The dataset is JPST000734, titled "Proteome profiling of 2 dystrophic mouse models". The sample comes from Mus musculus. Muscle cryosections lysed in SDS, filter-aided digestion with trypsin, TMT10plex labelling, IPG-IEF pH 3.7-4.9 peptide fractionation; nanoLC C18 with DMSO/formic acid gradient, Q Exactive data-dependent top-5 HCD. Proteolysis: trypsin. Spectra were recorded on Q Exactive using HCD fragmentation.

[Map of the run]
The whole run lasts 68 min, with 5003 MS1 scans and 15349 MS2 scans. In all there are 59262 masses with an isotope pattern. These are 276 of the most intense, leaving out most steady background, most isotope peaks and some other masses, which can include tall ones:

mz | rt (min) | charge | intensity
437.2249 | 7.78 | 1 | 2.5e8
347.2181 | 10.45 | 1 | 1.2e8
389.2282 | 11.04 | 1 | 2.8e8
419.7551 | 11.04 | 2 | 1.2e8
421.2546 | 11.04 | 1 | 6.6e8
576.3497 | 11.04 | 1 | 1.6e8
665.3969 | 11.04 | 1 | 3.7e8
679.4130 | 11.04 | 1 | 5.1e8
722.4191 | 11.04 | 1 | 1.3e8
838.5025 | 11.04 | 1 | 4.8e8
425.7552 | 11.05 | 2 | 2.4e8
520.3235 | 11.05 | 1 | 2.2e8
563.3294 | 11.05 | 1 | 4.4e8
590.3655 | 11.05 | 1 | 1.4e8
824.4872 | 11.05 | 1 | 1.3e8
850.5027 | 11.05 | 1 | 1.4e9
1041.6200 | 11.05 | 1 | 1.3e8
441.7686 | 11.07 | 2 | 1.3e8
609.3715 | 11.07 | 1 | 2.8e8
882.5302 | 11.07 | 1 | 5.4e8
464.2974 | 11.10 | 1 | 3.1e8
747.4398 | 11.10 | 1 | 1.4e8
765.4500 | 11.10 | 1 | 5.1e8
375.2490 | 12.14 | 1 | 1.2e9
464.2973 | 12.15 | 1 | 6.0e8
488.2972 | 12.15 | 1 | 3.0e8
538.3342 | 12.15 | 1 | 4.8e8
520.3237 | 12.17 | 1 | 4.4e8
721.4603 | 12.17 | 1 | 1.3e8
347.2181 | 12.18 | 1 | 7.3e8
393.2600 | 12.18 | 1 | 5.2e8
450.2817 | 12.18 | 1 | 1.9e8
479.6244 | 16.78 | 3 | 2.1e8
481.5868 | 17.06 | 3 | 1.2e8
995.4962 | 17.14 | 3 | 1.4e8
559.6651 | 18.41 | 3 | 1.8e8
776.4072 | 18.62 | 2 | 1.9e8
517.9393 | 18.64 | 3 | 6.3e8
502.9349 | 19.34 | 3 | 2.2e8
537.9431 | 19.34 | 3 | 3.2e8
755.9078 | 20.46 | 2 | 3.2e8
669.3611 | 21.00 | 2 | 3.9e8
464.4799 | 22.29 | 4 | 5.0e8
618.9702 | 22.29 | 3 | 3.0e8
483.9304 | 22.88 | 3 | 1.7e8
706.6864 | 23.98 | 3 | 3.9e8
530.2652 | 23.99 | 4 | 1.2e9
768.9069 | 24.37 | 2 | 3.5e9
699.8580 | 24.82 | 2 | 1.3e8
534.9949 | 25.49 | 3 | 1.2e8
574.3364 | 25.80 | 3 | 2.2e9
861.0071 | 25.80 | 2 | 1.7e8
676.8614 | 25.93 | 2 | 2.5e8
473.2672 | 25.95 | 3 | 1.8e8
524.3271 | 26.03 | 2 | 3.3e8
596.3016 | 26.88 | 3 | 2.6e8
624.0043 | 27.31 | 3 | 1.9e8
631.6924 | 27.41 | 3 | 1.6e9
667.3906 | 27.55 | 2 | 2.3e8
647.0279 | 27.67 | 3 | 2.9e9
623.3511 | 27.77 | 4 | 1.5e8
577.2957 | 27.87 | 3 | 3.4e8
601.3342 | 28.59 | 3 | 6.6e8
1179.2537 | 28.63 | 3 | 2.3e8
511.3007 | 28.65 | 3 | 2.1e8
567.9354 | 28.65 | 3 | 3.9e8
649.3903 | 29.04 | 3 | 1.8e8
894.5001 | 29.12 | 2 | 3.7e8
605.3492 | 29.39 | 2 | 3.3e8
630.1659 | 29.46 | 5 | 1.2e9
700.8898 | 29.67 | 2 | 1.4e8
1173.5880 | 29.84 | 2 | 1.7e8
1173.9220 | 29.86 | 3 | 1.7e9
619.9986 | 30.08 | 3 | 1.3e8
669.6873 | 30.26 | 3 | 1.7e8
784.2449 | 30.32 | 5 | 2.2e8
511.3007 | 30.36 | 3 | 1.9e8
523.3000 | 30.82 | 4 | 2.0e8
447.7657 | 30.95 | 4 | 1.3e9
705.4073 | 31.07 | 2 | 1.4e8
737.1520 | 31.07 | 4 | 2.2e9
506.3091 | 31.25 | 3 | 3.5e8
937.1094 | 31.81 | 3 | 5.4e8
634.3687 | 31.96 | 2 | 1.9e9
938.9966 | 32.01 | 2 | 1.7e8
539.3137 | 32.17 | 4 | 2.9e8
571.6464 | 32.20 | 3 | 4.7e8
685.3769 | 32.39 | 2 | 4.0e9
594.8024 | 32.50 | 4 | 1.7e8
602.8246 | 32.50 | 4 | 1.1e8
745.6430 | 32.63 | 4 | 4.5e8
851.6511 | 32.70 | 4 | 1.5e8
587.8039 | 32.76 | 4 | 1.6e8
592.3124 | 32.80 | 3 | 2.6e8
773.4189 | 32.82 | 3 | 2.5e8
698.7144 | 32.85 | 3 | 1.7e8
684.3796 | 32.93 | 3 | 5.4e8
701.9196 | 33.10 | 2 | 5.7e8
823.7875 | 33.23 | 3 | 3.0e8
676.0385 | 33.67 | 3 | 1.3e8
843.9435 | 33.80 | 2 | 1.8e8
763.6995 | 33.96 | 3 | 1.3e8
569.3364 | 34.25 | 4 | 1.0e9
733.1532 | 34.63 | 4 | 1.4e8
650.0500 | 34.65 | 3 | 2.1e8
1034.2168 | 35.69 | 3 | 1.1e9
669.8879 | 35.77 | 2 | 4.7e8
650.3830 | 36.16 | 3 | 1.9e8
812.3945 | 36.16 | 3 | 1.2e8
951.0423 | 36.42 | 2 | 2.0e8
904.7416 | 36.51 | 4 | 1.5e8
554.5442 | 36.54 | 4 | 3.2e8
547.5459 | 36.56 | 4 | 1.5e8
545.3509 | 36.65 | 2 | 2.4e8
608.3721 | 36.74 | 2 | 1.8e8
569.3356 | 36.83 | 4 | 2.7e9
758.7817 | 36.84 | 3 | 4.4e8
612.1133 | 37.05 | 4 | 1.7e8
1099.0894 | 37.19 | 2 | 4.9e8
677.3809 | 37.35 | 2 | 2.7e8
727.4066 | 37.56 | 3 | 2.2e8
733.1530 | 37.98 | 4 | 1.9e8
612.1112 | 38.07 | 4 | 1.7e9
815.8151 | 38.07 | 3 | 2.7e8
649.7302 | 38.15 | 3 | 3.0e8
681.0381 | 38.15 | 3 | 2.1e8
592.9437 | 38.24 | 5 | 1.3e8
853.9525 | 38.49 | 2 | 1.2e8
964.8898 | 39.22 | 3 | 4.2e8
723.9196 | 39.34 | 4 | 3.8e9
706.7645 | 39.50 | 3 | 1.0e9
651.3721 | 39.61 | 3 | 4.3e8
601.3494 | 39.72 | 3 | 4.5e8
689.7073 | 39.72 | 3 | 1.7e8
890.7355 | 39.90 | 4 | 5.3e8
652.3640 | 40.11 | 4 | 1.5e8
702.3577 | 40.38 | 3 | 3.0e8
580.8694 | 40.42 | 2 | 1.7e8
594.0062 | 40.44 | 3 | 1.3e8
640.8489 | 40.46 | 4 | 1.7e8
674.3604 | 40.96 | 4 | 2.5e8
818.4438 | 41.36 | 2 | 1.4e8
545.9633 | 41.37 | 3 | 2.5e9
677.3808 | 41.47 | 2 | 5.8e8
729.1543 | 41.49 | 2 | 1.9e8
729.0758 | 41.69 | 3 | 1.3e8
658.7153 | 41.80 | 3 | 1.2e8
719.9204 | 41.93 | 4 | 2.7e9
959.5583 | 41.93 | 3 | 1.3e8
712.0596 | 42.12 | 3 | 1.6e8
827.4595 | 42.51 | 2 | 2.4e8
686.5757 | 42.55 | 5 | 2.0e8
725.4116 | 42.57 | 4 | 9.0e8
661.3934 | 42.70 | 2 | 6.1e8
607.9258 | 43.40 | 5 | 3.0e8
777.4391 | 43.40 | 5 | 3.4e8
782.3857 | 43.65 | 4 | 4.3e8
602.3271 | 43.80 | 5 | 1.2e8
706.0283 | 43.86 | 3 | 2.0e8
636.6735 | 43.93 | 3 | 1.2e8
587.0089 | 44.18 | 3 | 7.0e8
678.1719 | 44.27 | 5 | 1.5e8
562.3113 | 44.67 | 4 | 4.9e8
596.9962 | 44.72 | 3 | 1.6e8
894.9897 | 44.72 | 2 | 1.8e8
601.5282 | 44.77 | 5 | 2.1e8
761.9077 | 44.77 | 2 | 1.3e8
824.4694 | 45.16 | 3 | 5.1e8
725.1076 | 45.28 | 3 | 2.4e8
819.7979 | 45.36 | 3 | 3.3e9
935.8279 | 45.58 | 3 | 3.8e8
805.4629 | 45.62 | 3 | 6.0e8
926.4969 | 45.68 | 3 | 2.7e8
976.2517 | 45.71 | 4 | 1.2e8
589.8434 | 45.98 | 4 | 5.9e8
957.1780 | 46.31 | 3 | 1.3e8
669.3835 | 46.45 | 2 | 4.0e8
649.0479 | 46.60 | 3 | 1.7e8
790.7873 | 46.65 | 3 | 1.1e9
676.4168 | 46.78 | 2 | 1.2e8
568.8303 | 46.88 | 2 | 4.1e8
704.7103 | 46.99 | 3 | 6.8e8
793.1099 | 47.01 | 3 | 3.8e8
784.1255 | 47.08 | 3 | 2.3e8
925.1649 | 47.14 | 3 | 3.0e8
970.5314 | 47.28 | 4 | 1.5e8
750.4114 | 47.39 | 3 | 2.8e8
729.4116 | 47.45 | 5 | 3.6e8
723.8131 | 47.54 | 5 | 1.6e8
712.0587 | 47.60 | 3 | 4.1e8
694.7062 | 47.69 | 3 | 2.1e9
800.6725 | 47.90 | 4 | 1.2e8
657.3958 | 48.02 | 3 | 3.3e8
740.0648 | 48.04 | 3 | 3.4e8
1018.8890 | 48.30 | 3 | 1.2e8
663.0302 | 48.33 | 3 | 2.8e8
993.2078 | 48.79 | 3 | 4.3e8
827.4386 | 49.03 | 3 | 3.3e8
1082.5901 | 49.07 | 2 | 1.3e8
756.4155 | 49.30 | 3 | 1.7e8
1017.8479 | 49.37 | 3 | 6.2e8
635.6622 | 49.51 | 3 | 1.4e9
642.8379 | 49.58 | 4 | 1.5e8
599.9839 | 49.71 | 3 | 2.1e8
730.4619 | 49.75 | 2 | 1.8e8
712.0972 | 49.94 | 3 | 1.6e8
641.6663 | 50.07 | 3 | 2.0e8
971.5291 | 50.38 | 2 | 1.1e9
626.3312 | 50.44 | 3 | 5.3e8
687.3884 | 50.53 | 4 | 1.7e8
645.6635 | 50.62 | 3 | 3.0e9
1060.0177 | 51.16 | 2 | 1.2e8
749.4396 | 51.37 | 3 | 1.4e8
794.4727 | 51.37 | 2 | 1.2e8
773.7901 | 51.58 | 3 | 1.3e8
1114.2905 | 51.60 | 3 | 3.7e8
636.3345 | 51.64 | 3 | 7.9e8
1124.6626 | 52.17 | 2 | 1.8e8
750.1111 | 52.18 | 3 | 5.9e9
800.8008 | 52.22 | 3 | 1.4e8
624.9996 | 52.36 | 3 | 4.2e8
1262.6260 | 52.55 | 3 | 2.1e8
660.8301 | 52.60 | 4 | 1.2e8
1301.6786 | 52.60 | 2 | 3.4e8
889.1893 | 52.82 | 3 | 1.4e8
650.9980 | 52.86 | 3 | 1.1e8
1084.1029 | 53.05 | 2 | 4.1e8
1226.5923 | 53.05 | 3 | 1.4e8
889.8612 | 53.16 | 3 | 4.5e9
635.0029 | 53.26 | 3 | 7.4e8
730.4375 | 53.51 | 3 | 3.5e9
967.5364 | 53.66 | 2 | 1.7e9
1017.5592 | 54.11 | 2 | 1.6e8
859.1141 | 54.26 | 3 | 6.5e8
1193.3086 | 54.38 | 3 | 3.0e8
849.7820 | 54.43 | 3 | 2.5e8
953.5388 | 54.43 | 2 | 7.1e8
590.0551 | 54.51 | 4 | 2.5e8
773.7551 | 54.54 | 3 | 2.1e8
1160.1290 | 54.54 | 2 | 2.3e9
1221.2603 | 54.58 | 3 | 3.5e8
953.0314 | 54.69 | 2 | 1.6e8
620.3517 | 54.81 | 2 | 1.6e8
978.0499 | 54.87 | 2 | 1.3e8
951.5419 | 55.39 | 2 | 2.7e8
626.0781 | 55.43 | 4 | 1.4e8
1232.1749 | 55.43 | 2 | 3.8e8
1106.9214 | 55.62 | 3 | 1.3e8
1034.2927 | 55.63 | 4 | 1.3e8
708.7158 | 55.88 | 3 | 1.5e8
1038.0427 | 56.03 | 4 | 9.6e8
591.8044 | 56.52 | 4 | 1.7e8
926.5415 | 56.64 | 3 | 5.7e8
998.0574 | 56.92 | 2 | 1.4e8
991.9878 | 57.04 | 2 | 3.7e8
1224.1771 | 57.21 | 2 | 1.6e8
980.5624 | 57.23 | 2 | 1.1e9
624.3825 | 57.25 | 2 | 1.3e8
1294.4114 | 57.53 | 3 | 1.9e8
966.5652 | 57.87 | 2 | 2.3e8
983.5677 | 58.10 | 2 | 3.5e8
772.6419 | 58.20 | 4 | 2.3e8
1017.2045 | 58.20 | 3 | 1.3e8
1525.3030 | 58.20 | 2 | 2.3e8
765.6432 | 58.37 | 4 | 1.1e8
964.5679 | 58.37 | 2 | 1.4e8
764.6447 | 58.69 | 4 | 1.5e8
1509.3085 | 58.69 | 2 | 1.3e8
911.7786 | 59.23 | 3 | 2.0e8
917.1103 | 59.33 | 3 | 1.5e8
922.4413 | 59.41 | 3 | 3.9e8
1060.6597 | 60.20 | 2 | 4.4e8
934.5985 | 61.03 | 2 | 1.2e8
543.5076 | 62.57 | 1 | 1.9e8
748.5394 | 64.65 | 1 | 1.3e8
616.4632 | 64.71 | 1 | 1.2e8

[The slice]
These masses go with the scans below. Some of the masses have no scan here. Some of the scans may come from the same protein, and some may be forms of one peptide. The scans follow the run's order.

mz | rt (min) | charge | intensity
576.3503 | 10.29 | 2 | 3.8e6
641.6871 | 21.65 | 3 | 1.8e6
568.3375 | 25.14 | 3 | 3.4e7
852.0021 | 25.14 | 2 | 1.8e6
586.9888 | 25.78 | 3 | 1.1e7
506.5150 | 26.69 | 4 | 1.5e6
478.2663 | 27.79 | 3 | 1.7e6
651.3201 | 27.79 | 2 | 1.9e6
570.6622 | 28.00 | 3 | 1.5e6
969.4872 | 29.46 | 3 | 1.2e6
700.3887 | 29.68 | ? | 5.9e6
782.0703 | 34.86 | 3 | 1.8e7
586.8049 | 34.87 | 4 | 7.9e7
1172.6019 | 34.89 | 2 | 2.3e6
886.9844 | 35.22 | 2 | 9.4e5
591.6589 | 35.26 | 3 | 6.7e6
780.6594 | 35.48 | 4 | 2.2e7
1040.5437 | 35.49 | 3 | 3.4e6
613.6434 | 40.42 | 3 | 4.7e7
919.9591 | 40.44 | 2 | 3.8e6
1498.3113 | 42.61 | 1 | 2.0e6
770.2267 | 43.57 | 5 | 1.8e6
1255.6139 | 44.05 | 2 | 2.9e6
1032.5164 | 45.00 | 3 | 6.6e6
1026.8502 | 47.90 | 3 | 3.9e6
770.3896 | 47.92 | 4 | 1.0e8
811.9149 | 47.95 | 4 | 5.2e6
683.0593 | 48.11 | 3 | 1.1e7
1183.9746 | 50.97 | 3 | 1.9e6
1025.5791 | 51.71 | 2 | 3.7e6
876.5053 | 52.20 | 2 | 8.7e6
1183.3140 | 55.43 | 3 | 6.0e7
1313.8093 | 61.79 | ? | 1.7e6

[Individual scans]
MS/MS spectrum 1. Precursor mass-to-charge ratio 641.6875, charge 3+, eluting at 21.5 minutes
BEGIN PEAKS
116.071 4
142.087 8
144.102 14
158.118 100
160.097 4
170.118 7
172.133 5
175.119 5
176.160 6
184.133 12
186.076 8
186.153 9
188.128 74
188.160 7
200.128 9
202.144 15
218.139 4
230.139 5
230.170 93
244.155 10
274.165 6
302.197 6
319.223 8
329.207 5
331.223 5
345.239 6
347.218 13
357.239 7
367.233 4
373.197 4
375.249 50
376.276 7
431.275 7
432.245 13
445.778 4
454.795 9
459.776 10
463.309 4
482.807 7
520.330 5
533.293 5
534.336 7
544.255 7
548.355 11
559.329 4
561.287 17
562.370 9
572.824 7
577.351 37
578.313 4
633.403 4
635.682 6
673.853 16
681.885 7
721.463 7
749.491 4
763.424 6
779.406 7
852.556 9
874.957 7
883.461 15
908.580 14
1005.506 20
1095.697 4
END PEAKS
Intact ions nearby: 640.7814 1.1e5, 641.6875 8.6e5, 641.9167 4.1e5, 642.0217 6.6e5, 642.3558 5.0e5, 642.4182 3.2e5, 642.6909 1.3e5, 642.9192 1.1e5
Ions assigned:
230.170	cleaved tag
376.276	y1
432.245	b1
459.776	b3 2+
463.309	y2
520.330	y3
533.293	a2
561.287	b2
572.824	b5 2+
577.351	y4
635.682	parent-H2O 3+
673.853	b7 2+
681.885	y9 2+
779.406	y6
1005.506	y8
Ranked matches:
#1 [TMT6plex]-W[Oxidation]EK[TMT6plex]PESDGGSK[TMT6plex] (90%)
Source protein: Titin (Ttn, A2ASS6)

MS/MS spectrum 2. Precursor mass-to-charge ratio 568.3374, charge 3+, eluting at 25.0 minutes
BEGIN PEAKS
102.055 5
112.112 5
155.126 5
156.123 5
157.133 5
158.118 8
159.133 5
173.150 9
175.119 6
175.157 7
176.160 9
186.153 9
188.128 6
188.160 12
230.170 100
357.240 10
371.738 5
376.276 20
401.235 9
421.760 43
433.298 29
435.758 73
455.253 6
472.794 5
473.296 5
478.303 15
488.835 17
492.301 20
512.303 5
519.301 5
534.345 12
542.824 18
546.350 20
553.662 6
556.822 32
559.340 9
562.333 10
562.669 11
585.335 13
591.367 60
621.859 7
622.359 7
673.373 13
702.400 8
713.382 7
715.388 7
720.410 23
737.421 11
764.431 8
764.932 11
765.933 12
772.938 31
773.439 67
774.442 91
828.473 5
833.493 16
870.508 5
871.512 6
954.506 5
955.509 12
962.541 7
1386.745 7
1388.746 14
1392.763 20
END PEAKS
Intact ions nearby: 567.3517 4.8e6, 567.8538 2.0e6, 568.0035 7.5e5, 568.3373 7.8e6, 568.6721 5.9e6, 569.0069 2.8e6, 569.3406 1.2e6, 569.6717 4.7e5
Ions assigned:
102.055	Imm-E
230.170	cleaved tag
376.276	y1
433.298	y2
435.758	b4 2+
492.301	b5 2+
534.345	y3
556.822	b6 2+
562.333	parent-H2O 3+
562.669	parent-H2O 3+ iso1
585.335	b7 2+
591.367	y4
702.400	y5-H2O
720.410	y5
833.493	y6
870.508	b4
871.512	b4 iso1
962.541	y7
Ranked matches:
#1 [TMT6plex]-D[Dehydrated]GK[TMT6plex]ELEGTGK[TMT6plex] (85%)
#2 none of these (15%)
Source protein: Titin (Ttn, A2ASS6)

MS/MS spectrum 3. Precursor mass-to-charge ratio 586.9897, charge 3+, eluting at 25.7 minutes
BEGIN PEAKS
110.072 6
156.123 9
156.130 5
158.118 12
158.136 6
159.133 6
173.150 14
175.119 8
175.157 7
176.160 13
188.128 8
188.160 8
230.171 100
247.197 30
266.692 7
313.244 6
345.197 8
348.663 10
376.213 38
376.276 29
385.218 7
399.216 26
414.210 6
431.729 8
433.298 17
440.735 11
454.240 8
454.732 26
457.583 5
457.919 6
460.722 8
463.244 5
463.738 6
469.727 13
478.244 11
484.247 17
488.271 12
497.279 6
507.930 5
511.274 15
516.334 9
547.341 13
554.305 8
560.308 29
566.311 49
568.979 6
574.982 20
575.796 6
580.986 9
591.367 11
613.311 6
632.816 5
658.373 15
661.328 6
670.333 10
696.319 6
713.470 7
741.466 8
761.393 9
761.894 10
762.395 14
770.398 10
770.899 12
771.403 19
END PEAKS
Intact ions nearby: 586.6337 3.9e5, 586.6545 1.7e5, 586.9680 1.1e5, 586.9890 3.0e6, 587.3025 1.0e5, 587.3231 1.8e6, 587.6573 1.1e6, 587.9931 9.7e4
Compared with scan 2, this peptide measures about 55.96 Da heavier. Shared peaks include that scan's y1, y2 and y4. Shifted by that mass, divided by the ion's charge: that scan's b4 2+ to 463.738, b7 2+ to 613.311.
Ions assigned:
230.171	cleaved tag
376.276	y1
399.216	b3 2+
433.298	y2
454.732	b4-H2O 2+
463.738	b4 2+
511.274	b5-H2O 2+
516.334	y3-H2O
575.796	b6-H2O 2+
580.986	parent-H2O 3+
591.367	y4
613.311	b7 2+
Ranked matches:
#1 [TMT6plex]-DGK[TMT6plex]ELEGTGK[TMT6plex] + a calcium ion in place of two protons (+37.947 Da) (site open) (90%)
Source protein: Titin (Ttn, A2ASS6)

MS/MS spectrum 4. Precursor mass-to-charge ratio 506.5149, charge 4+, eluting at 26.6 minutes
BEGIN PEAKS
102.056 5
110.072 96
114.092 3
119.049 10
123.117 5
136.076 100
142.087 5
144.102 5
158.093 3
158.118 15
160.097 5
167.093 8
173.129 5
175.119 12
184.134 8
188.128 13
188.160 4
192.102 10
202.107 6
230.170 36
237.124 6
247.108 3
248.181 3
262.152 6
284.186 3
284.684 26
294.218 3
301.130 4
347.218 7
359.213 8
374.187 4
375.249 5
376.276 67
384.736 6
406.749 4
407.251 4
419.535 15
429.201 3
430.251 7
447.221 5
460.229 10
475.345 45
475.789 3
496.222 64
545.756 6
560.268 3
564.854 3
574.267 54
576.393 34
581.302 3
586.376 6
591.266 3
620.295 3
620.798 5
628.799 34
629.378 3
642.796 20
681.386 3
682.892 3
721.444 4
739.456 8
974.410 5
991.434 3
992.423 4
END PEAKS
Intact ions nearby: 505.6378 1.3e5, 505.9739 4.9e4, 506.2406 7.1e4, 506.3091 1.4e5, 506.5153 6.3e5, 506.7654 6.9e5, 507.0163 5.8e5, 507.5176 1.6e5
Ions assigned: -
Ranked matches: unidentified

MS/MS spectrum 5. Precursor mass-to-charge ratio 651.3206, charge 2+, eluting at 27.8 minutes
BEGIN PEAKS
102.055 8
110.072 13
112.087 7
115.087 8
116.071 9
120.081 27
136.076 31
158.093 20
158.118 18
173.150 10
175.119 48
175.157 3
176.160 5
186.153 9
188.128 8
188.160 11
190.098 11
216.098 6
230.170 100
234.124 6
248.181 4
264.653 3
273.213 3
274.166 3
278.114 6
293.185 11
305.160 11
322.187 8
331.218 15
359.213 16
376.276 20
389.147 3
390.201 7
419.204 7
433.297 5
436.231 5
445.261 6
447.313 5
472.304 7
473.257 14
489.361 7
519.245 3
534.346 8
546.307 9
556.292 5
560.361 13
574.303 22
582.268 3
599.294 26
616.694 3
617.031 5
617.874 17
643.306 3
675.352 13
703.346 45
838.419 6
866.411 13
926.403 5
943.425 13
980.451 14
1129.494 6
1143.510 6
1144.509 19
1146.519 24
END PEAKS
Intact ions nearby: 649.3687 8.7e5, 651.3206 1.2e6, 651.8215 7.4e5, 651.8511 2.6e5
Ions assigned:
102.055	Imm-E
112.087	Imm-R-NH3
120.081	Imm-F
136.076	Imm-Y
158.093	y1-NH3
175.119	y1
216.098	internal NT
230.170	cleaved tag
278.114	internal YN
305.160	y2-NH3
322.187	y2
331.218	a1
359.213	b1
419.204	y3-NH3
436.231	y3
445.261	a2
473.257	b2
546.307	a3
556.292	b3-H2O
574.303	b3
582.268	y4-NH3
599.294	y4
675.352	a4
703.346	b4
838.419	a5
866.411	b5
926.403	y7-NH3
943.425	y7
980.451	b6
Ranked matches:
#1 [TMT6plex]-ENTEYNFR (99%)
Source protein: Titin (Ttn, A2ASS6)

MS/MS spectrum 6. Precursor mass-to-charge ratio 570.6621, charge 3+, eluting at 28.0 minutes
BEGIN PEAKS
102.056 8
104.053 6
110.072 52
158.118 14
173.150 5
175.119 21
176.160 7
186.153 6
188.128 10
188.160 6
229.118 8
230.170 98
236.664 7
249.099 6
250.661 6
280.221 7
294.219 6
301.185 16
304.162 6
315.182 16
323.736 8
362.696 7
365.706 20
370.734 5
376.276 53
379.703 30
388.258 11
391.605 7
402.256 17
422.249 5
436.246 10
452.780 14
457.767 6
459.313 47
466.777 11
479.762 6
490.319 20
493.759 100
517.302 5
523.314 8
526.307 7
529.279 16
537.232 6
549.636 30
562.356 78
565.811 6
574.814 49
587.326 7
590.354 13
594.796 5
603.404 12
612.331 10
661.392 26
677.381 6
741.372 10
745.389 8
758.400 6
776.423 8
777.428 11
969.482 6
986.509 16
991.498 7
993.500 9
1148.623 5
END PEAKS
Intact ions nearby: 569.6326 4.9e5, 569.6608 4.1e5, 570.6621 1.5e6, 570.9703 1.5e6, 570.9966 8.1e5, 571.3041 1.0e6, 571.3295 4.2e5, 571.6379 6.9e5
Ions assigned:
102.056	Imm-E
230.170	cleaved tag
294.219	b1 2+
376.276	y1
402.256	b3 2+
457.767	b4-H2O 2+
466.777	b4 2+
517.302	b5 2+
562.356	y2
565.811	b6-H2O 2+
574.814	b6 2+
677.381	y3
1148.623	b6
Ranked matches:
#1 [TMT6plex]-K[TMT6plex]SEETDWK[TMT6plex] (99%)
Source protein: Titin (Ttn, A2ASS6)

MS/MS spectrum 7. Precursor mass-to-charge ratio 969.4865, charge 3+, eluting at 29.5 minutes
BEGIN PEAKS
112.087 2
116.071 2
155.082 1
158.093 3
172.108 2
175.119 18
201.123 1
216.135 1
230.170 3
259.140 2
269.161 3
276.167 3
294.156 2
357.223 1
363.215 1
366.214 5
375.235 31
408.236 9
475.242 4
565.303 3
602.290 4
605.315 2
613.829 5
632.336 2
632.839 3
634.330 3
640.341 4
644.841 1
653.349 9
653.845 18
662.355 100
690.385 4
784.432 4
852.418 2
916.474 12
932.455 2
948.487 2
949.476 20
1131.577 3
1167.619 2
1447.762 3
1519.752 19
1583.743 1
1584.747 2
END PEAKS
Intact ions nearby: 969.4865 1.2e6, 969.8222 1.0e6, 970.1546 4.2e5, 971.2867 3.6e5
Ions assigned:
112.087	Imm-R-NH3
155.082	internal PG
158.093	y1-NH3
175.119	y1
201.123	internal VT
259.140	y2-NH3
276.167	y2
357.223	y3-H2O
375.235	y3
408.236	internal PPGR
565.303	y10 2+
602.290	b6
605.315	y11-NH3 2+
613.829	y11 2+
634.330	internal PPGRPE
653.349	y12-H2O 2+
653.845	y12-NH3 2+
662.355	y12 2+
690.385	y6
916.474	y8
1519.752	b15-CH4SO
1583.743	b15
Ranked matches:
#1 ASEASRPIM[Oxidation]AQNPVDPPGRPEVTDVTR (70%)
#2 ASEASRP[Oxidation]IMAQNPVDPPGRPEVTDVTR (10%)
#3 ASEASRPIMAQNP[Oxidation]VDPPGRPEVTDVTR (10%)
The site of the modification is ambiguous.
Source protein: Titin (Ttn, A2ASS6)

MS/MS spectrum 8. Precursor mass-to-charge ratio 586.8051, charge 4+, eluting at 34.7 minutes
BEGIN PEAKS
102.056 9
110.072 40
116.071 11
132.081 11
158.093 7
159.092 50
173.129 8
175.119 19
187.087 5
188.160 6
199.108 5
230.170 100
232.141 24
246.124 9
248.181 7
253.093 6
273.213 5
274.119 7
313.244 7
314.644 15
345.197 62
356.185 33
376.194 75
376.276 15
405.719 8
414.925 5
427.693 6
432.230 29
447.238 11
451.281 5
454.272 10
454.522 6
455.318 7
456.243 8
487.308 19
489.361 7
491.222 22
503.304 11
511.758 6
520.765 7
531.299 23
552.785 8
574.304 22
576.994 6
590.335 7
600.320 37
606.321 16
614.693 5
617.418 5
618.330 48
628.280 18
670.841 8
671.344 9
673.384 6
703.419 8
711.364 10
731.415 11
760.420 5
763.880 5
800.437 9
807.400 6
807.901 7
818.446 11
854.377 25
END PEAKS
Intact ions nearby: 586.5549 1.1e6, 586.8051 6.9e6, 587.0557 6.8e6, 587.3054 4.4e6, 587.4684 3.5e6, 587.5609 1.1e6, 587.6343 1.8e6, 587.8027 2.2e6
Ions assigned:
102.056	Imm-E
110.072	Imm-H
158.093	y1-NH3
159.092	Imm-W
175.119	y1
230.170	cleaved tag
246.124	internal SW-CO
253.093	internal HD
274.119	internal SW
314.644	y6 2+
345.197	b1
376.194	y4
427.693	y8 2+
432.230	b2
455.318	internal K[TMT6plex]P
487.308	internal EK[TMT6plex]
491.222	y5
503.304	a3
531.299	b3
590.335	a4
600.320	b4-H2O
606.321	y9 2+
618.330	b4
628.280	y6
670.841	y10 2+
671.344	y10 2+ iso1
673.384	internal WEK[TMT6plex]
703.419	a5
731.415	b5
760.420	internal SWEK[TMT6plex]
763.880	y11 2+
800.437	b6-H2O
807.400	y12 2+
807.901	y12 2+ iso1
818.446	b6
854.377	y8
Ranked matches:
#1 [TMT6plex]-N[Deamidated]SVSLSWEK[TMT6plex]PEHDGGSR (99%)
Source protein: Titin (Ttn, A2ASS6)

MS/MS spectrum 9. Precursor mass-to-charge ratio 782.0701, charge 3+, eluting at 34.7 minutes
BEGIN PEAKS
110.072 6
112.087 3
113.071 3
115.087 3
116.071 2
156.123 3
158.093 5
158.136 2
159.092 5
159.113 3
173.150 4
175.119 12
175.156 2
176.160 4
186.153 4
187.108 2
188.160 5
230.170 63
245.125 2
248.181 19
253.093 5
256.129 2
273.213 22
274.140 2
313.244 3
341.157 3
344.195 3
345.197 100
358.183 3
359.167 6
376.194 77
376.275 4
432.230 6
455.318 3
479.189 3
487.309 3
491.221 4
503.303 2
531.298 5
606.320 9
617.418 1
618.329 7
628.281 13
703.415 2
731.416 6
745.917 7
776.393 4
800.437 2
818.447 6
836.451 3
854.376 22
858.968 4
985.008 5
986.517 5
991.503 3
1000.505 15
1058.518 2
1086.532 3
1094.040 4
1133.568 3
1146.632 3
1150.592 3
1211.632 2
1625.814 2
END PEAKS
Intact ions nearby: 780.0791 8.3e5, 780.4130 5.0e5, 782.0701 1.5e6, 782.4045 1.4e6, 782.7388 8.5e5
Same neutral mass as scan 8, in a different charge state and at about the same time. Recurring here: scan 8's b5, b6, y1, y4, y5, y6, y8 and y9 2+.
Ions assigned:
110.072	Imm-H
112.087	Imm-R-NH3
158.093	y1-NH3
159.092	Imm-W
159.113	internal SV-CO
175.119	y1
187.108	internal SV
230.170	cleaved tag
245.125	y2-NH3
253.093	internal HD
256.129	internal SVS-H2O
274.140	internal SVS
345.197	b1
358.183	y4-H2O
359.167	y4-NH3
376.194	y4
432.230	b2
455.318	internal K[TMT6plex]P
479.189	internal PEHD
487.309	internal EK[TMT6plex]
491.221	y5
503.303	a3
531.298	b3
606.320	y9 2+
618.329	b4
628.281	y6
703.415	a5
731.416	b5
745.917	b9 2+
776.393	parent-NH3 3+
800.437	b6-H2O
818.447	b6
854.376	y8
858.968	b11 2+
985.008	b13 2+
986.517	b7-H2O
991.503	y16-H2O 2+
1000.505	y16 2+
1133.568	b8
1211.632	y9
Ranked matches:
#1 [TMT6plex]-N[Deamidated]SVSLSWEK[TMT6plex]PEHDGGSR (99%)
Source protein: Titin (Ttn, A2ASS6)

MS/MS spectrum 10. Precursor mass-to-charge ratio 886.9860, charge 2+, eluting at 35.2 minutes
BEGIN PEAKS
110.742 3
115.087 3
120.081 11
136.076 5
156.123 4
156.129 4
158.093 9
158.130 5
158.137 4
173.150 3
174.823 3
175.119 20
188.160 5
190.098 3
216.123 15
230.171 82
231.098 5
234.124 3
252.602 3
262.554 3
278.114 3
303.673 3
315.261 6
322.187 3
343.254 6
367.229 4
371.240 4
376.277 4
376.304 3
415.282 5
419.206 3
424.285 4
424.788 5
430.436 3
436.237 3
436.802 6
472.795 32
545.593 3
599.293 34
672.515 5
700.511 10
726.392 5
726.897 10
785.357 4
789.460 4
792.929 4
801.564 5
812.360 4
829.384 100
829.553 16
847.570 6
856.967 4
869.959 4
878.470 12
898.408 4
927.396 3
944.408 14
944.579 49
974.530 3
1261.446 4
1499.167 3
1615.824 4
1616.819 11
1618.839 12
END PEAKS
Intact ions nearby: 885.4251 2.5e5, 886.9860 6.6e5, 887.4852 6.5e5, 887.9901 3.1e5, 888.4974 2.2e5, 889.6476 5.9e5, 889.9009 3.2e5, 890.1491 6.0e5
Compared with scan 5, this peptide measures about 471.33 Da heavier. Recurring here: scan 5's y1, y2 and y4. Moved by the same mass: that scan's b2 to 944.579 (b4 here).
Ions assigned:
120.081	Imm-F
136.076	Imm-Y
158.093	y1-NH3
175.119	y1
230.171	cleaved tag
231.098	internal TE
278.114	internal YN
315.261	a1
322.187	y2
343.254	b1
419.206	y3-NH3
599.293	y4
672.515	a2
700.511	b2
726.392	b8 2+
801.564	a3
812.360	y6-NH3
829.384	y6
829.553	b3
878.470	parent-NH3 2+
944.408	y7
944.579	b4
Ranked matches:
#1 [TMT6plex]-LK[TMT6plex]EN[Deamidated]TEYNFR (99%)
Source protein: Titin (Ttn, A2ASS6)

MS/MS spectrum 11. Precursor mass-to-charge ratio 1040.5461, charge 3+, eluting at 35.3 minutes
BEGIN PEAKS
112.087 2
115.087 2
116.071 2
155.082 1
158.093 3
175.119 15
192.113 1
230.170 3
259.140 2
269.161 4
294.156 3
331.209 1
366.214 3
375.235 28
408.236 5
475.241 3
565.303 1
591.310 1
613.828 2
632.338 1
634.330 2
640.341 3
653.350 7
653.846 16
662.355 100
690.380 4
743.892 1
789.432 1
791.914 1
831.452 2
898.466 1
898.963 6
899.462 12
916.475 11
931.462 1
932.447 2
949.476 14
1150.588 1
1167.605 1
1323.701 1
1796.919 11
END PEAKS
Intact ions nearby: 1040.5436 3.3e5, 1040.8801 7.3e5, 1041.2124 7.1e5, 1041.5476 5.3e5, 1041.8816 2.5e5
Ions assigned:
112.087	Imm-R-NH3
155.082	internal PG
158.093	y1-NH3
175.119	y1
230.170	cleaved tag
259.140	y2-NH3
375.235	y3
408.236	internal PPGR
565.303	y10 2+
591.310	y5
613.828	y11 2+
634.330	internal PPGRPE
653.350	y12-H2O 2+
653.846	y12-NH3 2+
662.355	y12 2+
690.380	y6
791.914	b13 2+
831.452	b6
898.466	y8-H2O
898.963	b15 2+
899.462	b15 2+ iso1
916.475	y8
1323.701	y12
1796.919	b15
Ranked matches:
#1 [TMT6plex]-ASEASRPIMAQNPVDPPGRPEVTDVTR (90%)
Source protein: Titin (Ttn, A2ASS6)

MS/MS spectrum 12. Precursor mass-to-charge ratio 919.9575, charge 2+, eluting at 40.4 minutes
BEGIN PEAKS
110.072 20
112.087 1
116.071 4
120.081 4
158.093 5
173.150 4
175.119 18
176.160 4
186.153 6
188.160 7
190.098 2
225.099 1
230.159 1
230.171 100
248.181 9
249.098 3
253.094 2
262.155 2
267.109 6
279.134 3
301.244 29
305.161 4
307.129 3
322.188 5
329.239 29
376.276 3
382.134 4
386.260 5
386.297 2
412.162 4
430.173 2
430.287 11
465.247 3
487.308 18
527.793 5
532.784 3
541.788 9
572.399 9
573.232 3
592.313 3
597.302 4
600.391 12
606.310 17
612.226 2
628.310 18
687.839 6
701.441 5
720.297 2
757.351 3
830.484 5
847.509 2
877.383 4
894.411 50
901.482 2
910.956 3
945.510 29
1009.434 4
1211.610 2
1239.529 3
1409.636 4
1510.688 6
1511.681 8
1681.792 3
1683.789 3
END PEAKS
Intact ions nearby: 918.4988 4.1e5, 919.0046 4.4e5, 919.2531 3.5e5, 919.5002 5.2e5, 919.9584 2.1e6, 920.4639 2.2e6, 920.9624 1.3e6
Ions assigned:
110.072	Imm-H
112.087	Imm-R-NH3
120.081	Imm-F
158.093	y1-NH3
175.119	y1
225.099	internal DH-CO
230.171	cleaved tag
249.098	internal HE-H2O
253.094	internal DH
267.109	internal HE
279.134	internal YE[Methyl]-CO
301.244	a1
305.161	y2-NH3
307.129	internal YE[Methyl]
322.188	y2
329.239	b1
382.134	internal EDH
412.162	internal HEY-H2O
430.173	internal HEY
430.287	b2
465.247	y3
487.308	b3
532.784	b8-H2O 2+
541.788	b8 2+
572.399	a4
573.232	internal HEYE[Methyl]
597.302	b9-H2O 2+
600.391	b4
606.310	b9 2+
628.310	y4
687.839	b10 2+
701.441	b5
757.351	y5
830.484	b6
877.383	y6-NH3
894.411	y6
910.956	parent-H2O 2+
945.510	b7
1009.434	y7
1211.610	b9
1239.529	y9
1409.636	y11
1510.688	y12
1511.681	y12 iso1
Ranked matches:
#1 [TMT6plex]-VTGLTEDHEYE[Methyl]FR (90%)
Source protein: Titin (Ttn, A2ASS6)

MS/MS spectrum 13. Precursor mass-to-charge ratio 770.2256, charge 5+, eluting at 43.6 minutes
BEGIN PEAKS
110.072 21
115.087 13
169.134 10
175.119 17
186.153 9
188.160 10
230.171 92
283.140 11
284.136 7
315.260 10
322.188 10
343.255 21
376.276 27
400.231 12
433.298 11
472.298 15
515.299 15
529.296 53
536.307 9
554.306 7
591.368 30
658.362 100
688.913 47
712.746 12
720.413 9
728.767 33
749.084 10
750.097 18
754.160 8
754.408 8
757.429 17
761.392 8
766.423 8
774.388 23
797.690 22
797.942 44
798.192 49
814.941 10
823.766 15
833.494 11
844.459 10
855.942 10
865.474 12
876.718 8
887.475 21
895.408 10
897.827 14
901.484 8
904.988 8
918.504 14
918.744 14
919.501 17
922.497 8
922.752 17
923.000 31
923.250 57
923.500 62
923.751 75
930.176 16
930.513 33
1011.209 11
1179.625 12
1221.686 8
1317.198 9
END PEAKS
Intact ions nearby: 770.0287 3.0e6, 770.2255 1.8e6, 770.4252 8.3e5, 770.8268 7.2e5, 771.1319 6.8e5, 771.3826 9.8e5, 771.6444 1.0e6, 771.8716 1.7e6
Ions assigned:
230.171	cleaved tag
315.260	a1
343.255	b1
376.276	y1
400.231	internal VSGR
433.298	y2
472.298	b2
529.296	b8 2+
591.368	y4
658.362	b4
688.913	y9 2+
712.746	y13 3+
720.413	y5
757.429	b5
766.423	parent-NH3 5+
823.766	b18 3+
833.494	y6
844.459	b6
865.474	y17 3+
897.827	y18 3+
901.484	b7
930.176	y19 3+
930.513	y19 3+ iso1
Ranked matches:
#1 [TMT6plex]-LEADVSGRPPPTMEWTK[TMT6plex]DGK[TMT6plex]ELEGTGK[TMT6plex] with an M+2 precursor (99%)
Source protein: Titin (Ttn, A2ASS6)

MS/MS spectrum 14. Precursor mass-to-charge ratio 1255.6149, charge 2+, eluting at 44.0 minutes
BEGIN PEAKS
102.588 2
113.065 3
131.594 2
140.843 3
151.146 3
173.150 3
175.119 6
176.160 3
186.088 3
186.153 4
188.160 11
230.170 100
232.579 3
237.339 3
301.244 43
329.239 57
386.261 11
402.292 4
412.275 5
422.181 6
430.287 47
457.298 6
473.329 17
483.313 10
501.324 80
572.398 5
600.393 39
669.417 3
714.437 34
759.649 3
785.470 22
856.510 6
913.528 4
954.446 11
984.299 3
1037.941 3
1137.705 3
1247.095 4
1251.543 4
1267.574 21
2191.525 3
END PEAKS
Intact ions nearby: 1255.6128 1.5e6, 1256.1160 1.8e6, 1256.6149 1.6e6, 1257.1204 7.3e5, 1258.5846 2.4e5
Ions assigned:
175.119	y1
186.088	internal NA
230.170	cleaved tag
301.244	a1
329.239	b1
402.292	a2
412.275	b2-H2O
422.181	y3
430.287	b2
473.329	a3
483.313	b3-H2O
501.324	b3
572.398	a4
600.393	b4
714.437	b5
785.470	b6
856.510	b7
913.528	b8
954.446	y8
1247.095	parent-NH3 2+
1267.574	y11
Ranked matches:
#1 [TMT6plex]-VTAVNAAGNSEPSEASNFISC[Carbamidomethyl]R (99%)
Source protein: Titin (Ttn, A2ASS6)

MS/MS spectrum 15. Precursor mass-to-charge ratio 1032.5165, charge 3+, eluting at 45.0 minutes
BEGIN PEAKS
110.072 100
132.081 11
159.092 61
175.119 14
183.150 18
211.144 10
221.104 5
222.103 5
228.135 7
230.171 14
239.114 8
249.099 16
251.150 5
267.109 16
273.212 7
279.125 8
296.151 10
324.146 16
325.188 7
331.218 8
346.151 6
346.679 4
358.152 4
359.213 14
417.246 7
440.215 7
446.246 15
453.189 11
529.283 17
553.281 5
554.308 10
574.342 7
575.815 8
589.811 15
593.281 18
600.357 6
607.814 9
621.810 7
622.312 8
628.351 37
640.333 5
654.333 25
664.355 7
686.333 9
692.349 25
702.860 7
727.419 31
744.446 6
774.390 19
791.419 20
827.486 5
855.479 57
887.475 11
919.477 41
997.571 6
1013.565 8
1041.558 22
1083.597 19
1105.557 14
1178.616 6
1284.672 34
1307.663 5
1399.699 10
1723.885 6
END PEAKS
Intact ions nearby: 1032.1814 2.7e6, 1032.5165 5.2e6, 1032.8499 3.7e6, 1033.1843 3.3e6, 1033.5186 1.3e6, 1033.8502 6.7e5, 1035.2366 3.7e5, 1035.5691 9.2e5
Ions assigned:
110.072	Imm-H
159.092	Imm-W
175.119	y1
183.150	internal PI-CO
211.144	internal PI
228.135	internal VQ
230.171	cleaved tag
239.114	internal HE-CO
249.099	internal HE-H2O
251.150	internal HL
267.109	internal HE
296.151	internal WH-CO
324.146	internal WH
325.188	internal PIN
331.218	a1
358.152	internal GYH
359.213	b1
417.246	y3
440.215	internal PINN[Deamidated]
446.246	b2
453.189	internal WHE
529.283	b3-CH4SO
554.308	y4
593.281	b3
621.810	b8 2+
622.312	b8 2+ iso1
628.351	b4-CH4SO
664.355	a4
686.333	b9 2+
692.349	b4
727.419	b5-CH4SO
774.390	y6
791.419	b5
855.479	b6-CH4SO
887.475	y7
919.477	b6
1041.558	b7-CH4SO
1083.597	y9
1105.557	b7
1178.616	b8-CH4SO
1284.672	y12
1307.663	b9-CH4SO
1399.699	y13
1723.885	y16
Ranked matches:
#1 [TMT6plex]-ESM[Oxidation]VVQWHEPINN[Deamidated]GGSPVIGYHLER with an M+1 precursor (90%)
Source protein: Titin (Ttn, A2ASS6)

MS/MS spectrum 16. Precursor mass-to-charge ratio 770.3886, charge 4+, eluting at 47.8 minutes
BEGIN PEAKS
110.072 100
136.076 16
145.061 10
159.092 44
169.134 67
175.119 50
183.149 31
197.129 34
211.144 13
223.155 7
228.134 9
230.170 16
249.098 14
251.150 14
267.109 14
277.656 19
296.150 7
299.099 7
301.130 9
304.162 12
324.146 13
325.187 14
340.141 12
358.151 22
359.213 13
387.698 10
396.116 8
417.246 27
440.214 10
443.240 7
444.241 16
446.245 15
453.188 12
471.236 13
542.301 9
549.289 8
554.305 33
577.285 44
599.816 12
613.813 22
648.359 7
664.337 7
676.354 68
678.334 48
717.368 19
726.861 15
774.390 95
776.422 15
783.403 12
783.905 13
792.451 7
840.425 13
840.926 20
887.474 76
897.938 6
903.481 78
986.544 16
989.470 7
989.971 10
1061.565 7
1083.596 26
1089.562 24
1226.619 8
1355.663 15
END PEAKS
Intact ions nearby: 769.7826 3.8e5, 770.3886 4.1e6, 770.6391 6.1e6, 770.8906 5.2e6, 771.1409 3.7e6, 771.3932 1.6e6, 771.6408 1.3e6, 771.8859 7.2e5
Ions assigned:
110.072	Imm-H
136.076	Imm-Y
145.061	internal GS
159.092	Imm-W
169.134	internal PV-CO
175.119	y1
183.149	internal PI-CO
197.129	internal PV
211.144	internal PI
223.155	internal HL-CO
228.134	internal VQ
230.170	cleaved tag
249.098	internal HE-H2O
251.150	internal HL
267.109	internal HE
277.656	y4 2+
296.150	internal WH-CO
301.130	internal YH
304.162	y2
324.146	internal WH
325.187	internal PIN
358.151	internal GYH
359.213	b1
387.698	y6 2+
417.246	y3
440.214	internal PINN[Deamidated]
444.241	y7 2+
446.245	b2
453.188	internal WHE
471.236	internal IGYH
542.301	y9 2+
549.289	a3
554.305	y4
577.285	b3
613.813	b8 2+
648.359	a4
676.354	b4
678.334	b9 2+
717.368	y5
726.861	b10 2+
774.390	y6
783.403	b11 2+
783.905	b11 2+ iso1
840.425	b12 2+
840.926	b12 2+ iso1
887.474	y7
897.938	b13 2+
903.481	b6
986.544	y8
989.470	b16-H2O 2+
989.971	b16-NH3 2+
1061.565	a7
1083.596	y9
1089.562	b7
1226.619	b8
1355.663	b9
Ranked matches:
#1 [TMT6plex]-ESMVVQWHEPINN[Deamidated]GGSPVIGYHLER (90%)
#2 [TMT6plex]-ESMVVQWHEPIN[Deamidated]NGGSPVIGYHLER (5%)
The site of the modification is ambiguous.
Source protein: Titin (Ttn, A2ASS6)

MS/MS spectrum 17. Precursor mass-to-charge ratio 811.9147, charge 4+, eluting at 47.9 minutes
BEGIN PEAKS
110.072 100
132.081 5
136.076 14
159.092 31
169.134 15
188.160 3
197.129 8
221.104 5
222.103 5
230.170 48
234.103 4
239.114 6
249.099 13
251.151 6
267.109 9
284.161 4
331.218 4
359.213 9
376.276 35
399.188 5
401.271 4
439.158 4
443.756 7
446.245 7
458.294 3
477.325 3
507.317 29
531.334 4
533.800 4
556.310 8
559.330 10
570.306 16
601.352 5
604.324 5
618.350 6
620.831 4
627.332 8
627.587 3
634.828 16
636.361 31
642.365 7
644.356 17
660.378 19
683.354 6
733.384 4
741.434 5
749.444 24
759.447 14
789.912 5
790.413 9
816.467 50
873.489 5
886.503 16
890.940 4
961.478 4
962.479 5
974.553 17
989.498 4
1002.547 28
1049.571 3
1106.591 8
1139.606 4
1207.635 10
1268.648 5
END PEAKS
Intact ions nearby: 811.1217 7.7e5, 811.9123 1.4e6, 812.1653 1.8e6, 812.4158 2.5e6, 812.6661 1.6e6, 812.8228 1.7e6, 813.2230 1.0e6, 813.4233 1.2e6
Ions assigned:
110.072	Imm-H
136.076	Imm-Y
159.092	Imm-W
169.134	internal PV-CO
197.129	internal PV
230.170	cleaved tag
239.114	internal HE-CO
249.099	internal HE-H2O
251.151	internal HL
267.109	internal HE
284.161	internal PVS
331.218	a1
359.213	b1
376.276	y1
399.188	internal PVSN[Deamidated]
443.756	y5 2+
446.245	b2
507.317	y2
531.334	a3
559.330	b3
570.306	b8 2+
604.324	y8 2+
618.350	y3-H2O
634.828	b9 2+
636.361	y3
642.365	b4-H2O
660.378	b4
683.354	b10 2+
741.434	b5-H2O
749.444	y4
759.447	b5
789.912	y13 2+
790.413	y13 2+ iso1
816.467	b6
886.503	y5
890.940	b15 2+
974.553	a7
1002.547	b7
1049.571	y6
1106.591	y7
1139.606	b8
1207.635	y8
1268.648	b9
Ranked matches:
#1 [TMT6plex]-ESITVGWHEPVSN[Deamidated]GGSAVTGYHLEMK[TMT6plex] (90%)
Source protein: Titin (Ttn, A2ASS6)

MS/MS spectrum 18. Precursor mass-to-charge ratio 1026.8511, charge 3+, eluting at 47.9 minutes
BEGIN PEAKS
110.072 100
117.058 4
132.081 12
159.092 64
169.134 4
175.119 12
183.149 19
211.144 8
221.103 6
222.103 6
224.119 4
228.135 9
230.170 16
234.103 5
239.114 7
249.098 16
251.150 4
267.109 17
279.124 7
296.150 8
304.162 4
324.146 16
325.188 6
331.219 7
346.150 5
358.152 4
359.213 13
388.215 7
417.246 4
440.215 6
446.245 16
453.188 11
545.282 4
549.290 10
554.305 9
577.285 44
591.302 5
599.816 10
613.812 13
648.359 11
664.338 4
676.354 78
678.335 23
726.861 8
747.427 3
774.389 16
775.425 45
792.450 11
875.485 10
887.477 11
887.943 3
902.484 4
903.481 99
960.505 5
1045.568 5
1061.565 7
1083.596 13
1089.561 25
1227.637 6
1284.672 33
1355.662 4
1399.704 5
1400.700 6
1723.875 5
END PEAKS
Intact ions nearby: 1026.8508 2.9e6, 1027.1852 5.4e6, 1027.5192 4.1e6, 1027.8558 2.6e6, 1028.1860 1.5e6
The same neutral mass as scan 16, at another charge and at about the same time. The peaks in common include scan 16's b10 2+, y1, y2, y3, y4, y6, y7 and y9.
Ions assigned:
110.072	Imm-H
159.092	Imm-W
175.119	y1
183.149	internal PI-CO
211.144	internal PI
228.135	internal VQ
230.170	cleaved tag
239.114	internal HE-CO
249.098	internal HE-H2O
251.150	internal HL
267.109	internal HE
296.150	internal WH-CO
304.162	y2
324.146	internal WH
325.188	internal PIN
331.219	a1
358.152	internal GYH
359.213	b1
417.246	y3
440.215	internal PINN[Deamidated]
446.245	b2
453.188	internal WHE
549.290	a3
554.305	y4
577.285	b3
613.812	b8 2+
648.359	a4
676.354	b4
678.335	b9 2+
726.861	b10 2+
747.427	a5
774.389	y6
775.425	b5
875.485	a6
887.477	y7
903.481	b6
1061.565	a7
1083.596	y9
1089.561	b7
1284.672	y12
1355.662	b9
1399.704	y13
1400.700	y13 iso1
1723.875	y16
Ranked matches:
#1 [TMT6plex]-ESMVVQWHEPINN[Deamidated]GGSPVIGYHLER (90%)
Source protein: Titin (Ttn, A2ASS6)

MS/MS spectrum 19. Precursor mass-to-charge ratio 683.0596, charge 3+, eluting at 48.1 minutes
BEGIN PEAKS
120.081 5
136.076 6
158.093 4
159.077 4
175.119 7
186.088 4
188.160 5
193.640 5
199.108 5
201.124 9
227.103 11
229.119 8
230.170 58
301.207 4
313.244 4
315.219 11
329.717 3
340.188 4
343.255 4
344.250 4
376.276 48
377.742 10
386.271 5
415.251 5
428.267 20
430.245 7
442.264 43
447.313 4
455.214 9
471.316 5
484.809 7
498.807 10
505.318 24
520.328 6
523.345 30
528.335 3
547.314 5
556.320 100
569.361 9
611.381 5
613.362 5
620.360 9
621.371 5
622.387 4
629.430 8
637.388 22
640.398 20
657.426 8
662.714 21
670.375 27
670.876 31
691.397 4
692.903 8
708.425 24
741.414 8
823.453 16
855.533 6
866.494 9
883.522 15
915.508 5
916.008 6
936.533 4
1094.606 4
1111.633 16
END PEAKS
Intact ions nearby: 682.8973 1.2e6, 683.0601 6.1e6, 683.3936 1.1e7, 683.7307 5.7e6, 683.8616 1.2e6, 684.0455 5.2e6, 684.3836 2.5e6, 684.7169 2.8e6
Ions assigned:
120.081	Imm-F
158.093	internal AN-CO
159.077	internal SA
186.088	internal AN
193.640	b1 2+
199.108	internal PE-CO
201.124	internal LS
227.103	internal PE
229.119	internal LD
230.170	cleaved tag
340.188	internal PEL
376.276	y1
377.742	b5 2+
386.271	b1
442.264	b6 2+
455.214	internal PELD
498.807	b7 2+
523.345	y2
547.314	b8-H2O 2+
556.320	b8 2+
569.361	b3-NH3
620.360	y3-NH3
629.430	a4
637.388	y3
640.398	b4-NH3
657.426	b4
670.375	b10 2+
670.876	b10 2+ iso1
691.397	y4-NH3
708.425	y4
823.453	y5
866.494	b6-NH3
883.522	b6
936.533	y6
1094.606	b8-NH3
1111.633	b8
Ranked matches:
#1 [TMT6plex]-RLSAPELDIDANFK[TMT6plex] (99%)
Source protein: Titin (Ttn, A2ASS6)

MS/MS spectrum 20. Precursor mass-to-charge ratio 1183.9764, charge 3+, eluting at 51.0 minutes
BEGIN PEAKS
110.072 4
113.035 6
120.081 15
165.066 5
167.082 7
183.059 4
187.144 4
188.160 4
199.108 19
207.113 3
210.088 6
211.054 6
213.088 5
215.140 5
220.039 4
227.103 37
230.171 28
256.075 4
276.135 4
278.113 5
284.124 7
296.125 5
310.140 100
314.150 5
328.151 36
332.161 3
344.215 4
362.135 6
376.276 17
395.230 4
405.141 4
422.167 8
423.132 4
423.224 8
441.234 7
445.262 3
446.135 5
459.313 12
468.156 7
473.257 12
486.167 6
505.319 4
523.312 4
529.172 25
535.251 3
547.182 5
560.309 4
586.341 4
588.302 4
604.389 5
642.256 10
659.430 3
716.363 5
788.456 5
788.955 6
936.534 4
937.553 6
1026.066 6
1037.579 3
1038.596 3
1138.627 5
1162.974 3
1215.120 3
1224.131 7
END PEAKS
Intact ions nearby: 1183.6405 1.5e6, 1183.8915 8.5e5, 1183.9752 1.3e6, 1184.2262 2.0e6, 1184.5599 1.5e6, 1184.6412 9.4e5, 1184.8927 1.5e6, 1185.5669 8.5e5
Ions assigned:
230.171	cleaved tag
344.215	b1
376.276	y1
445.262	a2
473.257	b2
505.319	y2
586.341	b3
604.389	y3
788.955	b9 2+
937.553	y6
1026.066	b13 2+
1038.596	y7
Ranked matches:
#1 [TMT6plex]-NEITLQW[Trp->Kynurenin]TK[TMT6plex]PVYDGGSM[Oxidation]ITGYIVEK[TMT6plex] (35%)
#2 none of these (65%)
Source protein: Titin (Ttn, A2ASS6), if the peptide is right

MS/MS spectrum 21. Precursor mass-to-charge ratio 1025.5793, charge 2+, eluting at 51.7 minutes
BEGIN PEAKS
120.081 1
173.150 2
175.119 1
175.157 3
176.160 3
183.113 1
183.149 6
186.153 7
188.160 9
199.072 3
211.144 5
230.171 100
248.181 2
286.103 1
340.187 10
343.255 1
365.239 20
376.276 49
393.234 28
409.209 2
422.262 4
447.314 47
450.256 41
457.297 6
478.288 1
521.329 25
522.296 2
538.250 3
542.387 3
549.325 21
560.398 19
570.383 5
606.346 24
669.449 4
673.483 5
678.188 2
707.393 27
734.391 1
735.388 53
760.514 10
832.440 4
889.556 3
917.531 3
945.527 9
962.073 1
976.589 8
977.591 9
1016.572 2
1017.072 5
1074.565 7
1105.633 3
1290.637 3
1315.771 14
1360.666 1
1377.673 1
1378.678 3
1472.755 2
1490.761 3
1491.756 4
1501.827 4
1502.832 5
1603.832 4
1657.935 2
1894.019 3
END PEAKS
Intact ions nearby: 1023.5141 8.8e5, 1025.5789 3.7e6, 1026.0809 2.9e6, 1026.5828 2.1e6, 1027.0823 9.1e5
Ions assigned:
183.149	internal PL-CO
211.144	internal PL
230.171	cleaved tag
340.187	internal EPL
365.239	a1
376.276	y1
393.234	b1
422.262	a2
447.314	y2
450.256	b2
521.329	a3
542.387	y3-H2O
549.325	b3
560.398	y3
606.346	b4
673.483	y4
707.393	a5
735.388	b5
760.514	y5
832.440	b6
889.556	y6
917.531	a7
945.527	b7
976.589	y7
977.591	y7 iso1
1016.572	parent-H2O 2+
1017.072	parent-NH3 2+
1074.565	b8
1105.633	y8
1290.637	b10
1315.771	y10
1377.673	b11
1472.755	b12-H2O
1490.761	b12
1491.756	b12 iso1
1501.827	y12
1502.832	y12 iso1
1603.832	b13
1657.935	y14
Ranked matches:
#1 [TMT6plex]-YGVGEPLESESLIAK[TMT6plex] (99%)
Source protein: Titin (Ttn, A2ASS6)

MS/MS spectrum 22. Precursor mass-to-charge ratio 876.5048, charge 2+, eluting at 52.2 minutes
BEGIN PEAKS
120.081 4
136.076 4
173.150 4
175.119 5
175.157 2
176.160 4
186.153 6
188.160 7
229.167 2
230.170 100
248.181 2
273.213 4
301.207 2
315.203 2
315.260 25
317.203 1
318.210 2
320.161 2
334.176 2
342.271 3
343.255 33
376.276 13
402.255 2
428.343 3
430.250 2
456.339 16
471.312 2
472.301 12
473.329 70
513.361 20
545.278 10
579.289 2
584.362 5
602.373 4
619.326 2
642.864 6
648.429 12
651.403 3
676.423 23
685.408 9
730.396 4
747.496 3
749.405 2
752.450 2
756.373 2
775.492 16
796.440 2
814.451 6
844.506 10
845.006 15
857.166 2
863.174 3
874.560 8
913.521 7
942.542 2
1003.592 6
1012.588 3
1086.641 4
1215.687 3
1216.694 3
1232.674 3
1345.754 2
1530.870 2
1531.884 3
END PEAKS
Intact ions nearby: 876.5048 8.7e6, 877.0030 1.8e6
Ions assigned:
136.076	Imm-Y
230.170	cleaved tag
315.260	a1
320.161	internal GYV
334.176	internal LGY
343.255	b1
376.276	y1
428.343	a2
456.339	b2
473.329	y2
513.361	b3
584.362	y3-H2O
602.373	y3
648.429	a4
676.423	b4
685.408	y4-CH4SO
747.496	a5
749.405	y4
775.492	b5
814.451	y5-CH4SO
844.506	parent-CH4SO 2+
845.006	parent-CH4SO 2+ iso1
874.560	b6
913.521	y6-CH4SO
1012.588	y7-CH4SO
1086.641	b8-CH4SO
1215.687	b9-CH4SO
1216.694	b9-CH4SO iso1
1232.674	y9-CH4SO
1345.754	y10-CH4SO
Ranked matches:
#1 [TMT6plex]-ILGYVVEM[Oxidation]Q[Deamidated]PK[TMT6plex] (99%)
Source protein: Titin (Ttn, A2ASS6)

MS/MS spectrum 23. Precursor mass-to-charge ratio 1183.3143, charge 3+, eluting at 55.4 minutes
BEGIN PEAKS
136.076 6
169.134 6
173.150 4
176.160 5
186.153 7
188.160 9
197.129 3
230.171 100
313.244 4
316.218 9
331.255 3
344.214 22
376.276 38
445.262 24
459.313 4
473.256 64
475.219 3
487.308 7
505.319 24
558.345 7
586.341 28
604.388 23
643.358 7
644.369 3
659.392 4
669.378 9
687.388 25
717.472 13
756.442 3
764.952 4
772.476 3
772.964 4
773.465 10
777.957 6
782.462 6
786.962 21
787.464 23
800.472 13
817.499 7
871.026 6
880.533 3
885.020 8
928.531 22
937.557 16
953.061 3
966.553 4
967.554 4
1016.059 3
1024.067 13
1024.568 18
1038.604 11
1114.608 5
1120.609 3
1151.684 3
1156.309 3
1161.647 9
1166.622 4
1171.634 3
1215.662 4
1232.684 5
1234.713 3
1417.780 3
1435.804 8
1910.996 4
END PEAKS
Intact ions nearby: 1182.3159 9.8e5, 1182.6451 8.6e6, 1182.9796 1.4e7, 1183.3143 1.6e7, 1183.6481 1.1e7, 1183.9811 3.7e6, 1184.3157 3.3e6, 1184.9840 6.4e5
Ions assigned:
136.076	Imm-Y
169.134	internal PV-CO
197.129	internal PV
230.171	cleaved tag
316.218	a1
344.214	b1
376.276	y1
445.262	a2
459.313	internal TK[TMT6plex]
473.256	b2
475.219	internal PVYD
487.308	y2-H2O
505.319	y2
558.345	a3
586.341	b3
604.388	y3
659.392	a4
669.378	b4-H2O
687.388	b4
717.472	y4
772.476	a5
777.957	b9-H2O 2+
782.462	b5-H2O
786.962	b9 2+
787.464	b9 2+ iso1
800.472	b5
880.533	y5
885.020	b11 2+
928.531	b6
937.557	y6
966.553	b12 2+
1024.067	b13 2+
1024.568	b13 2+ iso1
1038.604	y7
1114.608	b7
1151.684	y8
1215.662	b8
1435.804	y12-CH4SO
Ranked matches:
#1 [TMT6plex]-NEITLQWTK[TMT6plex]PVYDGGSM[Oxidation]ITGYIVEK[TMT6plex] with an M+2 precursor (99%)
Source protein: Titin (Ttn, A2ASS6)

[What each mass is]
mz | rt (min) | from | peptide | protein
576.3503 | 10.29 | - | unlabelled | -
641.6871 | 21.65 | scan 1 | [TMT6plex]-W[Oxidation]EK[TMT6plex]PESDGGSK[TMT6plex] | Ttn
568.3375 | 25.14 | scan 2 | [TMT6plex]-D[Dehydrated]GK[TMT6plex]ELEGTGK[TMT6plex] | Ttn
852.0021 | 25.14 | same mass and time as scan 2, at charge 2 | [TMT6plex]-D[Dehydrated]GK[TMT6plex]ELEGTGK[TMT6plex] | Ttn
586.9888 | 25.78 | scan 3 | [TMT6plex]-DGK[TMT6plex]ELEGTGK[TMT6plex] with a calcium ion in place of two protons (+37.947 Da); the site is not settled | Ttn
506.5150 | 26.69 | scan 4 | unlabelled | -
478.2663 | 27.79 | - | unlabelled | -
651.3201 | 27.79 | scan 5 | [TMT6plex]-ENTEYNFR | Ttn
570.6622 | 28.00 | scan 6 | [TMT6plex]-K[TMT6plex]SEETDWK[TMT6plex] | Ttn
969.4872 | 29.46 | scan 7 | ASEASRPIM[Oxidation]AQNPVDPPGRPEVTDVTR (site uncertain) | Ttn
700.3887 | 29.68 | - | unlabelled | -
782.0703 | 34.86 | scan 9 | [TMT6plex]-N[Deamidated]SVSLSWEK[TMT6plex]PEHDGGSR | Ttn
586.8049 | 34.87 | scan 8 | [TMT6plex]-N[Deamidated]SVSLSWEK[TMT6plex]PEHDGGSR | Ttn
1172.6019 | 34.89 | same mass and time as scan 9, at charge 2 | [TMT6plex]-N[Deamidated]SVSLSWEK[TMT6plex]PEHDGGSR | Ttn
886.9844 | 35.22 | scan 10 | [TMT6plex]-LK[TMT6plex]EN[Deamidated]TEYNFR | Ttn
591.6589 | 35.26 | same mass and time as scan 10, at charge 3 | [TMT6plex]-LK[TMT6plex]EN[Deamidated]TEYNFR | Ttn
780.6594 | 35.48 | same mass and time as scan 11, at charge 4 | [TMT6plex]-ASEASRPIMAQNPVDPPGRPEVTDVTR | Ttn
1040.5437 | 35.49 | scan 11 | [TMT6plex]-ASEASRPIMAQNPVDPPGRPEVTDVTR | Ttn
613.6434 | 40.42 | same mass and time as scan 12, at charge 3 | [TMT6plex]-VTGLTEDHEYE[Methyl]FR | Ttn
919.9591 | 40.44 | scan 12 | [TMT6plex]-VTGLTEDHEYE[Methyl]FR | Ttn
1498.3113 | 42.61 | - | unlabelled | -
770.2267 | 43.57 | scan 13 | [TMT6plex]-LEADVSGRPPPTMEWTK[TMT6plex]DGK[TMT6plex]ELEGTGK[TMT6plex] with an M+2 precursor | Ttn
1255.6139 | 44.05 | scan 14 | [TMT6plex]-VTAVNAAGNSEPSEASNFISC[Carbamidomethyl]R | Ttn
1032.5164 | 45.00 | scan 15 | [TMT6plex]-ESM[Oxidation]VVQWHEPINN[Deamidated]GGSPVIGYHLER with an M+1 precursor | Ttn
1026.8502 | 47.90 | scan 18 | [TMT6plex]-ESMVVQWHEPINN[Deamidated]GGSPVIGYHLER | Ttn
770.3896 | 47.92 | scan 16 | [TMT6plex]-ESMVVQWHEPINN[Deamidated]GGSPVIGYHLER (site uncertain) | Ttn
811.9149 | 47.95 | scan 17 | [TMT6plex]-ESITVGWHEPVSN[Deamidated]GGSAVTGYHLEMK[TMT6plex] | Ttn
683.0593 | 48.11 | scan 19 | [TMT6plex]-RLSAPELDIDANFK[TMT6plex] | Ttn
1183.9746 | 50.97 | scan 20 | [TMT6plex]-NEITLQW[Trp->Kynurenin]TK[TMT6plex]PVYDGGSM[Oxidation]ITGYIVEK[TMT6plex] (only a guess) | Ttn, if the peptide is right
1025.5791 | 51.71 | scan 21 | [TMT6plex]-YGVGEPLESESLIAK[TMT6plex] | Ttn
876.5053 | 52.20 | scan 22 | [TMT6plex]-ILGYVVEM[Oxidation]Q[Deamidated]PK[TMT6plex] | Ttn
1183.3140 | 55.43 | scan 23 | [TMT6plex]-NEITLQWTK[TMT6plex]PVYDGGSM[Oxidation]ITGYIVEK[TMT6plex] with an M+2 precursor | Ttn
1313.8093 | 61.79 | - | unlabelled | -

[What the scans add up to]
- Scans 1, 2, 3, 5, 6, 7, 8, 9, 10, 11, 12, 13, 14, 15, 16, 17, 18, 19, 21, 22 and 23: 16 peptides of Titin (Ttn, A2ASS6). These scans cover residues 23270-23296, 23852-23868, 24506-24520, 25226-25250, 25324-25348, 25669-25681, 26033-26043, 26857-26866, 27105-27115, 27913-27920, 28473-28498, 30140-30153, 30715-30741 and 31104-31125 of its 35213 residues. Scan 20 may belong here too.